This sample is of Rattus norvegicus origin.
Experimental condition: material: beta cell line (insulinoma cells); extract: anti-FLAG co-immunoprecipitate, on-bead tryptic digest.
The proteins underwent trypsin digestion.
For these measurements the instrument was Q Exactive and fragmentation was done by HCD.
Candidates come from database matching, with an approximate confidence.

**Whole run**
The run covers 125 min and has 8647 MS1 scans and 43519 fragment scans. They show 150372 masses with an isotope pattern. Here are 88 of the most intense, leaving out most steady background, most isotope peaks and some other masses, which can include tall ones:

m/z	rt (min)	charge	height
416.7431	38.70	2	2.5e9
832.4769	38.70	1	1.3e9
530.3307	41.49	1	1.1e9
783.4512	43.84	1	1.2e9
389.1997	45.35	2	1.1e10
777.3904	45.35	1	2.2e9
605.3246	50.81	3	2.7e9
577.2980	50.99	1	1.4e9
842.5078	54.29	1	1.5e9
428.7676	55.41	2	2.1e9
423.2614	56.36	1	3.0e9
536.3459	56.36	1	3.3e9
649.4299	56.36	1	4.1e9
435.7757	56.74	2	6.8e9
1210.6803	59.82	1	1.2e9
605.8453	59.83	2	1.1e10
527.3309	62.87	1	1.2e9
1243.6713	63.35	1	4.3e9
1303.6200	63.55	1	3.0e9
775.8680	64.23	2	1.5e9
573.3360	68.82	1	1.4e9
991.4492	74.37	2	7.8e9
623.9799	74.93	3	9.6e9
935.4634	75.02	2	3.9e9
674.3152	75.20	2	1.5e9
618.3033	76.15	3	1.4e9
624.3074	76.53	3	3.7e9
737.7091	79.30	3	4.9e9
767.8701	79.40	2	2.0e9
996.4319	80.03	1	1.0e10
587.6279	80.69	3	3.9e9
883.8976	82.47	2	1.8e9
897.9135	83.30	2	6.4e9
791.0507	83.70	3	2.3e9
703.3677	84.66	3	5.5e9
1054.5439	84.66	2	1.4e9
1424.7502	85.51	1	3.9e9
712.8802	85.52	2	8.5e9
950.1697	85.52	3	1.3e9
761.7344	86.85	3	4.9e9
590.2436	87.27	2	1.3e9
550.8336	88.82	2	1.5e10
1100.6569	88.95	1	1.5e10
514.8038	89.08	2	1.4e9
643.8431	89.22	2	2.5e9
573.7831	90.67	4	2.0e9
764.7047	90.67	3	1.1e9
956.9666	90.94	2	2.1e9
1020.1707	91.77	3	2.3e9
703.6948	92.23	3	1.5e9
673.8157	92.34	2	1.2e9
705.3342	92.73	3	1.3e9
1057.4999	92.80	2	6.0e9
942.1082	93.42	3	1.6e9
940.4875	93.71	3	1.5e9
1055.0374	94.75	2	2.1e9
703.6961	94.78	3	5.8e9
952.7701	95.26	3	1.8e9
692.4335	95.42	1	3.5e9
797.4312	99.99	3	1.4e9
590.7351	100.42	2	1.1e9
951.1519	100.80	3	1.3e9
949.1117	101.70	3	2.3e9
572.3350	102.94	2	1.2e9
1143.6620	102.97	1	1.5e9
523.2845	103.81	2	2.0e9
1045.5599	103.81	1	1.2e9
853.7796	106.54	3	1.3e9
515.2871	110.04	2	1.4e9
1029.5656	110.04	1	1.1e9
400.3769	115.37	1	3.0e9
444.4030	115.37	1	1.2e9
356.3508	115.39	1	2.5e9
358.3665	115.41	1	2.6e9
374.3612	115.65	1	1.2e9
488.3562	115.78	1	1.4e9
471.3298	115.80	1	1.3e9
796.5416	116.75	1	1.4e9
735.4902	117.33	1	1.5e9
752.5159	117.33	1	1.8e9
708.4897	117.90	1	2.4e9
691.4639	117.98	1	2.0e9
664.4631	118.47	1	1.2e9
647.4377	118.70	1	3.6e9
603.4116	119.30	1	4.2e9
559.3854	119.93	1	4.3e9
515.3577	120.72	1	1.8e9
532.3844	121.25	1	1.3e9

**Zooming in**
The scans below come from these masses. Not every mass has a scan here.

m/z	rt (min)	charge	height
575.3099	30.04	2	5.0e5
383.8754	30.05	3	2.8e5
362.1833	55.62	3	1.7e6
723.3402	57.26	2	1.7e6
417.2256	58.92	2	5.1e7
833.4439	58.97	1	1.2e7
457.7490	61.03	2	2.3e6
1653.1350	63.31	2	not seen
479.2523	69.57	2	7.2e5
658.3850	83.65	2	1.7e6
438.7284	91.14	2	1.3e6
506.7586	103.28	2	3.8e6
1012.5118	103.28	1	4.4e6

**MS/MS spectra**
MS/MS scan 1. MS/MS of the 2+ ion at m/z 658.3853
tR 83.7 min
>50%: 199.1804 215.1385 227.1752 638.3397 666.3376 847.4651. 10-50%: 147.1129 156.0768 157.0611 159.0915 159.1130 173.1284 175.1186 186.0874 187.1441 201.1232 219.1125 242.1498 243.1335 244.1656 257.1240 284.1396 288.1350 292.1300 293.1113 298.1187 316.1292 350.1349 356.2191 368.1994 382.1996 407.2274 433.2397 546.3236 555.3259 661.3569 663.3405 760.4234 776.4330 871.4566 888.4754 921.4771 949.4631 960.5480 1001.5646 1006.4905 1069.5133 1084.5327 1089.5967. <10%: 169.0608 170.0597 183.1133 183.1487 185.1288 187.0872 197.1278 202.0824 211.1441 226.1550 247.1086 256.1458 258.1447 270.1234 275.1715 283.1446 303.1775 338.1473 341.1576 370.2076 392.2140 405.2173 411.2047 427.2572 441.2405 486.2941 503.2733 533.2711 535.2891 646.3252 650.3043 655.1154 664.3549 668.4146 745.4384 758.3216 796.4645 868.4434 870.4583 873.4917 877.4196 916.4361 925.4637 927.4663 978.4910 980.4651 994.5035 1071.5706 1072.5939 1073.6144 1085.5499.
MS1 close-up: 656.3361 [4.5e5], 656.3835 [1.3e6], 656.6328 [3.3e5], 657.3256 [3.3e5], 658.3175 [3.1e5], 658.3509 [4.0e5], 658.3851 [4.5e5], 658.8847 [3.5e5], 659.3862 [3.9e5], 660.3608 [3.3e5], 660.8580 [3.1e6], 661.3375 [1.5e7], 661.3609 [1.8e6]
Interpretation: LLELALQQYPK
Assignment confidence: 0.99
Fragment assignments: 147.1129 = y1 +K, 244.1656 = y2 +P, 407.2274 = y3 +Y, 535.2891 = y4 +Q, 663.3405 = y5 +Q, 776.4330 = y6 +L, 847.4651 = y7 +A, 960.5480 = y8 +L, 1089.5967 = y9 +E, 227.1752 = b2 +LL, 356.2191 = b3 +E, 1072.5939 = b9, 226.1550 = y2-H2O, 646.3252 = y5-NH3, 1071.5706 = y9-H2O, 199.1804 = a2, 370.2076 = internal-LQQ, 427.2572 = internal-LELA, 533.2711 = internal-LQQY

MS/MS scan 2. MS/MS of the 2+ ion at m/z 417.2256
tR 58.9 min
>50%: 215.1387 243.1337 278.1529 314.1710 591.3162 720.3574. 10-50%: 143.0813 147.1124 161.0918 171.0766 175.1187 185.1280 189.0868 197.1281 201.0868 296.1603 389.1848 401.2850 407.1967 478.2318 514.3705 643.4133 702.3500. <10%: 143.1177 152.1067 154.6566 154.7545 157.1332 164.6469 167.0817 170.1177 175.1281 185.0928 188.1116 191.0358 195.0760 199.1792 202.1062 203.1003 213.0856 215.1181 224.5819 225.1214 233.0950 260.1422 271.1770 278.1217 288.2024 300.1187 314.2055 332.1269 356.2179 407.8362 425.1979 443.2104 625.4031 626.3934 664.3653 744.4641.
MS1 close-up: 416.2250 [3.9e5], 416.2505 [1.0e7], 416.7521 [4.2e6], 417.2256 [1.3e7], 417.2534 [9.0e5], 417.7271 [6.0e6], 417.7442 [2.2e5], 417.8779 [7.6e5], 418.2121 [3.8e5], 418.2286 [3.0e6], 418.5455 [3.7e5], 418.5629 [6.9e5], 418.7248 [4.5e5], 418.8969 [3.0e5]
Interpretation: LELAEMK
Assignment confidence: 0.99
Fragment assignments: 147.1124 = y1 +K, 278.1529 = y2 +M, 407.1967 = y3 +E, 478.2318 = y4 +A, 591.3162 = y5 +L, 296.1603 = y5(2+), 720.3574 = y6 +E, 243.1337 = b2 +LE, 356.2179 = b3 +L, 260.1422 = y2-H2O, 389.1848 = y3-H2O, 702.3500 = y6-H2O, 225.1214 = b2-H2O, 215.1387 = a2, 157.1332 = internal-LA-CO, 185.1280 = internal-LA, 201.0868 = internal-AE, 314.1710 = internal-ELA, 332.1269 = internal-AEM, 443.2104 = internal-ELAE

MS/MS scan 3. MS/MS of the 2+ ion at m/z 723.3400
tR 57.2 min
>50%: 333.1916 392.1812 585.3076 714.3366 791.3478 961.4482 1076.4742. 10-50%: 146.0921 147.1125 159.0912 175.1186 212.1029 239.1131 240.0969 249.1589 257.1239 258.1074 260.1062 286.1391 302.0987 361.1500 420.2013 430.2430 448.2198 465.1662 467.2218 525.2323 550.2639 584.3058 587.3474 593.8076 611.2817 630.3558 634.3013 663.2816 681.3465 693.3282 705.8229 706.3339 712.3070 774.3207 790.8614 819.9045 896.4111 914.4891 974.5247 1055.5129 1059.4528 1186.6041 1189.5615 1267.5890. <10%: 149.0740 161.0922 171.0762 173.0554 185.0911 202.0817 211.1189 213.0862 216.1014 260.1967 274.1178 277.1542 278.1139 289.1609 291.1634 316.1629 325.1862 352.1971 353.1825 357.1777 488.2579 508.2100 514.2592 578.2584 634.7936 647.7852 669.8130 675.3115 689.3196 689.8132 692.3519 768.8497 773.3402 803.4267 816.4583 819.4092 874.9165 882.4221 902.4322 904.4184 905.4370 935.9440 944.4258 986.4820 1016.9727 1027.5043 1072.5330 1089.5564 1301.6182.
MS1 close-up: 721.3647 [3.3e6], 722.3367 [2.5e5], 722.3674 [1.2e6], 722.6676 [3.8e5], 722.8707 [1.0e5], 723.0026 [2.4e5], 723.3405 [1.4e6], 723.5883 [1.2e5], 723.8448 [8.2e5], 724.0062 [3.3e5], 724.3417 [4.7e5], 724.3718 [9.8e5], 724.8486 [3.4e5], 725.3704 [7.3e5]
Interpretation: QQIDGLQNEMNR
Assignment confidence: 0.90
Fragment assignments: 175.1186 = y1 +R, 289.1609 = y2 +N, 420.2013 = y3 +M, 663.2816 = y5 +NE, 791.3478 = y6 +Q, 961.4482 = y8 +GL, 1076.4742 = y9 +D, 1189.5615 = y10 +I, 257.1239 = b2 +QQ, 773.3402 = y6-H2O, 774.3207 = y6-NH3, 944.4258 = y8-NH3, 1059.4528 = y9-NH3, 239.1131 = b2-H2O, 240.0969 = b2-NH3, 352.1971 = b3-H2O, 353.1825 = b3-NH3, 467.2218 = b4-H2O, 525.2323 = b5-NH3, 714.3366 = precursor-H2O(2+), 286.1391 = internal-IDG, 357.1777 = internal-QID

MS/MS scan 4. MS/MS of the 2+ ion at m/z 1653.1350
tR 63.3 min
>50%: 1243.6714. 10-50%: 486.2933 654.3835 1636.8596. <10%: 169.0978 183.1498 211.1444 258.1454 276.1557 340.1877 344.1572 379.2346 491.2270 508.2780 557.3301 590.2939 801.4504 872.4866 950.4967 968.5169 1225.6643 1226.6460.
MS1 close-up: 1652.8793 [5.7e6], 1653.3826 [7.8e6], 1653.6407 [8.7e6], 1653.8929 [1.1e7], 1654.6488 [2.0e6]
Interpretation: none found

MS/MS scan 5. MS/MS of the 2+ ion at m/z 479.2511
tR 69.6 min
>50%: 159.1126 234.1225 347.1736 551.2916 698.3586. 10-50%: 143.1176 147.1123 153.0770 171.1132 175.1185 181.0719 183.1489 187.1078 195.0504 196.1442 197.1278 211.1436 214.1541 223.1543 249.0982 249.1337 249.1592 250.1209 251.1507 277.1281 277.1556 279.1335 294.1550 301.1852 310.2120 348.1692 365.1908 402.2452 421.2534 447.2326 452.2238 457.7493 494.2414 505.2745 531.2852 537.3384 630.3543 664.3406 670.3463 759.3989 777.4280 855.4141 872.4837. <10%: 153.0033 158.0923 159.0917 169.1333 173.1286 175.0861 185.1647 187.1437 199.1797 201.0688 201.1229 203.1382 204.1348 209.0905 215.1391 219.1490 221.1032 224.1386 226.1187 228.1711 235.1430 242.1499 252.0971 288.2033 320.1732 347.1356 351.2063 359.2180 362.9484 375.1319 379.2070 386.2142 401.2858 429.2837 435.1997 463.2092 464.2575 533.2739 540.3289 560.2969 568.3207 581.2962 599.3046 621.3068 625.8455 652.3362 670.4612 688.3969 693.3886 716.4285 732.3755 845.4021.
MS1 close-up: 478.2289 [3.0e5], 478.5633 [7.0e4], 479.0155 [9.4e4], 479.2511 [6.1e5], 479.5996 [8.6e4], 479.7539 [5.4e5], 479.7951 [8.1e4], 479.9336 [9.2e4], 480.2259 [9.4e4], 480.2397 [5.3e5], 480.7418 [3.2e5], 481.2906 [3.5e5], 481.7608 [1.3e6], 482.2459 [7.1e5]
Interpretation: [+43.0058]-HIAVFPCK
Assignment confidence: 0.85
Runners-up: none of these (prob. 0.15)
Fragment assignments: 147.1123 = y1 +K, 250.1209 = y2 +C, 347.1736 = y3 +P, 494.2414 = y4 +F, 664.3406 = y6 +AV, 777.4280 = y7 +I, 181.0719 = b1 +[+43.0058]-H, 294.1550 = b2 +I, 365.1908 = b3 +A, 464.2575 = b4 +V, 153.0770 = a1

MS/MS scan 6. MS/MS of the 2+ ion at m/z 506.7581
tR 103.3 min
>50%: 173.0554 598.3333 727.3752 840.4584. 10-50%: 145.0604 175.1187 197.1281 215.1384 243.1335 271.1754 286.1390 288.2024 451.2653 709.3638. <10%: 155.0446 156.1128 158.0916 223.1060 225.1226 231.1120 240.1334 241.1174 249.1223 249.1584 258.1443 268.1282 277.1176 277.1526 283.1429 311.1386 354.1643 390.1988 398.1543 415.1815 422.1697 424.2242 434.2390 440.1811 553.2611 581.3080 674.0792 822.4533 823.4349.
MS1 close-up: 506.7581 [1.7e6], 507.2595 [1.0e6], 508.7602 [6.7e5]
Interpretation: [+43.0058]-ELEFYLR
Assignment confidence: 0.90
Fragment assignments: 175.1187 = y1 +R, 288.2024 = y2 +L, 451.2653 = y3 +Y, 598.3333 = y4 +F, 727.3752 = y5 +E, 840.4584 = y6 +L, 173.0554 = b1 +[+43.0058]-E, 286.1390 = b2 +L, 415.1815 = b3 +E, 158.0916 = y1-NH3, 271.1754 = y2-NH3, 434.2390 = y3-NH3, 581.3080 = y4-NH3, 709.3638 = y5-H2O, 822.4533 = y6-H2O, 823.4349 = y6-NH3, 268.1282 = b2-H2O, 145.0604 = a1, 258.1443 = a2, 215.1384 = internal-LE-CO, 225.1226 = internal-LE-H2O, 243.1335 = internal-LE, 249.1223 = internal-EF-CO, 249.1584 = internal-YL-CO, 277.1176 = internal-EF, 277.1526 = internal-YL, 283.1429 = internal-FY-CO, 311.1386 = internal-FY, 390.1988 = internal-LEF, 422.1697 = internal-EFY-H2O, 424.2242 = internal-FYL, 440.1811 = internal-EFY, 553.2611 = internal-LEFY

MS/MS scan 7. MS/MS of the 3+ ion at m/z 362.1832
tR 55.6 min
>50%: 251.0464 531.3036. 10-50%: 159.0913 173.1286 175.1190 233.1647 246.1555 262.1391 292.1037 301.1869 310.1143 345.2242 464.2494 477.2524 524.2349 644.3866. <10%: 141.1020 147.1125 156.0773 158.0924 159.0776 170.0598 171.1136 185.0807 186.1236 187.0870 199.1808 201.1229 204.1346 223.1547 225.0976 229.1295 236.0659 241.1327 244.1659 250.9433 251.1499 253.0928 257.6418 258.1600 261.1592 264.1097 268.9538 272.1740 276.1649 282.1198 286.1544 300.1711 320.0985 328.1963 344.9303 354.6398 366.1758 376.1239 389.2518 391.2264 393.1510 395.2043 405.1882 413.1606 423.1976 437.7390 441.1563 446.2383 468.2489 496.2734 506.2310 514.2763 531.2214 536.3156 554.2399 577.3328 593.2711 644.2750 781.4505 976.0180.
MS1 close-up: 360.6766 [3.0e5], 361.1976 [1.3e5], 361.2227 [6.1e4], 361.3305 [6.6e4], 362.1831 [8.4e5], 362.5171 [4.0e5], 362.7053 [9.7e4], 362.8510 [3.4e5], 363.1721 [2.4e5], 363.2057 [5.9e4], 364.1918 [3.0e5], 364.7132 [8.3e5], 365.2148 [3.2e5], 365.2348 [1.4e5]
Interpretation: MGDHLWVAR
Assignment confidence: 0.99
Fragment assignments: 175.1190 = y1 +R, 246.1555 = y2 +A, 345.2242 = y3 +V, 531.3036 = y4 +W, 644.3866 = y5 +L, 781.4505 = y6 +H, 391.2264 = y6(2+), 477.2524 = y8(2+) +GD, 441.1563 = b4, 554.2399 = b5 +L, 158.0924 = y1-NH3, 229.1295 = y2-NH3, 328.1963 = y3-NH3, 514.2763 = y4-NH3, 257.6418 = y4-NH3(2+), 468.2489 = y8-H2O(2+), 413.1606 = a4, 310.1143 = internal-GDH, 366.1758 = internal-DHL, 423.1976 = internal-GDHL, 159.0913 = imm. W

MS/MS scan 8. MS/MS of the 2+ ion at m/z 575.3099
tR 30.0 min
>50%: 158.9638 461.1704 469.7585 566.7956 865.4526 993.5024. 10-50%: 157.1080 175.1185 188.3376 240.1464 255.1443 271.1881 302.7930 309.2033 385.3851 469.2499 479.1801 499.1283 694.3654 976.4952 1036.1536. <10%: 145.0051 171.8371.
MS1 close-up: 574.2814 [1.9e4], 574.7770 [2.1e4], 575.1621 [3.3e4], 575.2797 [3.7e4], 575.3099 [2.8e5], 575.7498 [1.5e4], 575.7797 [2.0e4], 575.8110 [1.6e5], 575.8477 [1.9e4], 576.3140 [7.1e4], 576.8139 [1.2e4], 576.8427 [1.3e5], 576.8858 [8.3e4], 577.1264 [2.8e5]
Interpretation: RQPSPQPSPR
Assignment confidence: 0.99
Fragment assignments: 175.1185 = y1 +R, 865.4526 = y8, 993.5024 = y9 +Q, 469.2499 = b4, 694.3654 = b6 +PQ, 157.1080 = y1-H2O, 255.1443 = y2-NH3, 976.4952 = y9-NH3, 566.7956 = precursor-NH3(2+)

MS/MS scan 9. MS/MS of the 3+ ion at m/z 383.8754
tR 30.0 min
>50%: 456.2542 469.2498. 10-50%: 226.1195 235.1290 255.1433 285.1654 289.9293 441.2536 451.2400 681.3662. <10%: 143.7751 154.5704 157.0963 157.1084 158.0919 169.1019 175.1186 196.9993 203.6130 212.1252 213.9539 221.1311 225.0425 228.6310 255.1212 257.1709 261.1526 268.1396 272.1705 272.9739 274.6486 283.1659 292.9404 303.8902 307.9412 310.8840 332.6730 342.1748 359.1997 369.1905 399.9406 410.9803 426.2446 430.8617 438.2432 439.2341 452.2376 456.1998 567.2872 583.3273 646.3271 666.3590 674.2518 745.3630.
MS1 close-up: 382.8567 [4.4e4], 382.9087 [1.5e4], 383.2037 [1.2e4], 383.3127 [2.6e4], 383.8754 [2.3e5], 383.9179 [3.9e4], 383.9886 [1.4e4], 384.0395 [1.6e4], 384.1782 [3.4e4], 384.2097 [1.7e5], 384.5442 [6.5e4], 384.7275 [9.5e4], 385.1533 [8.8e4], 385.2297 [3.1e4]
Interpretation: RQPSPQPSPR
Assignment confidence: 0.99
Fragment assignments: 175.1186 = y1 +R, 272.1705 = y2 +P, 359.1997 = y3 +S, 456.2542 = y4 +P, 228.6310 = y4(2+), 681.3662 = y6 +PQ, 285.1654 = b2 +RQ, 469.2498 = b4 +PS, 235.1290 = b4(2+), 157.1084 = y1-H2O, 158.0919 = y1-NH3, 255.1433 = y2-NH3, 342.1748 = y3-NH3, 438.2432 = y4-H2O, 567.2872 = y5-NH3, 332.6730 = y6-NH3(2+), 268.1396 = b2-NH3, 451.2400 = b4-H2O, 274.6486 = b5-H2O(2+), 257.1709 = a2, 441.2536 = a4, 226.1195 = internal-QP

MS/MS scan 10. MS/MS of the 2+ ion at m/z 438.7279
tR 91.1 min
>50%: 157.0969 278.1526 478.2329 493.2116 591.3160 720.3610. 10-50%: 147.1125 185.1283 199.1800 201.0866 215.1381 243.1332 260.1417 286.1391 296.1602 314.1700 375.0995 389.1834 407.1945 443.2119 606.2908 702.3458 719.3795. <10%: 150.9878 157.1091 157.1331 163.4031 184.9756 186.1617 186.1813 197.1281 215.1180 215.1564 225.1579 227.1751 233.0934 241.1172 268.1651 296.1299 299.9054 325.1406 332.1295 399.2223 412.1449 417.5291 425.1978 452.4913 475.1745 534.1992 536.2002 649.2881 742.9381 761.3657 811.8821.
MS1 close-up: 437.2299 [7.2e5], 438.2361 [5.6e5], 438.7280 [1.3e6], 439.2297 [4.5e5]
Against scan 2, the neutral mass is about 43.00 Da heavier. The peaks in common include that scan's y1, y2, y3, y4, y5, y5(2+) and y6. Moved by the same mass: that scan's b2 to 286.1391, b3 to 399.2223.
Interpretation: [+43.0058]-LELAEMK
Assignment confidence: 0.90
Fragment assignments: 147.1125 = y1 +K, 278.1526 = y2 +M, 407.1945 = y3 +E, 478.2329 = y4 +A, 591.3160 = y5 +L, 296.1602 = y5(2+), 720.3610 = y6 +E, 157.0969 = b1 +[+43.0058]-L, 286.1391 = b2 +E, 399.2223 = b3 +L, 260.1417 = y2-H2O, 389.1834 = y3-H2O, 702.3458 = y6-H2O, 157.1331 = internal-LA-CO, 185.1283 = internal-LA, 201.0866 = internal-AE, 215.1381 = internal-EL-CO, 243.1332 = internal-EL, 314.1700 = internal-ELA, 332.1295 = internal-AEM, 443.2119 = internal-ELAE

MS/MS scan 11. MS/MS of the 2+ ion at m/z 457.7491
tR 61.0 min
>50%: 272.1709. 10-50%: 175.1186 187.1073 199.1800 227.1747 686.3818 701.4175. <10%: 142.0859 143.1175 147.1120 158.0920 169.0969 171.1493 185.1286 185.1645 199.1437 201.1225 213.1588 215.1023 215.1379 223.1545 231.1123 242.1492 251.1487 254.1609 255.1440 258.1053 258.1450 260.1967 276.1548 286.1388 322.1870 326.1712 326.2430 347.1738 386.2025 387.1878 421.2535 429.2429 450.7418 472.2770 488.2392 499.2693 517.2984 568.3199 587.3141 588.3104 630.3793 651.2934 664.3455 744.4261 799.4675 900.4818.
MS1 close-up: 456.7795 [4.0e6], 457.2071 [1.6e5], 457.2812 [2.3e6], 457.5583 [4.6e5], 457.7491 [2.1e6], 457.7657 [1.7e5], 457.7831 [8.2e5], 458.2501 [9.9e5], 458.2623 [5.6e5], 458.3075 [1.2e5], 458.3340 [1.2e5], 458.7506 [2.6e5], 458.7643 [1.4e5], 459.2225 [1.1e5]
Relative to scan 5, the neutral mass is about 43.00 Da lighter. The peaks in common include that scan's y1, y3 and y6. Shifted by that mass: that scan's b2 to 251.1487, b3 to 322.1870, b4 to 421.2535.
Interpretation: HIAVFPCK
Assignment confidence: 0.90
Fragment assignments: 147.1120 = y1 +K, 347.1738 = y3 +PC, 664.3455 = y6 +AVF, 251.1487 = b2 +HI, 322.1870 = b3 +A, 421.2535 = b4 +V, 568.3199 = b5 +F, 223.1545 = a2

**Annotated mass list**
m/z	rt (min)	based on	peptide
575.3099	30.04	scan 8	RQPSPQPSPR
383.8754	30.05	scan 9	RQPSPQPSPR
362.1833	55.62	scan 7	MGDHLWVAR
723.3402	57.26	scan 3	QQIDGLQNEMNR
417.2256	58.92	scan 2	LELAEMK
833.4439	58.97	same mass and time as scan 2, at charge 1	LELAEMK
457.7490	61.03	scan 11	HIAVFPCK
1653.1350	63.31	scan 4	unassigned
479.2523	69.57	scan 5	[+43.0058]-HIAVFPCK
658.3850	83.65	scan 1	LLELALQQYPK
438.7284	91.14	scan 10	[+43.0058]-LELAEMK
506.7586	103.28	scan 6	[+43.0058]-ELEFYLR
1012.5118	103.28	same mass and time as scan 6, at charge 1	[+43.0058]-ELEFYLR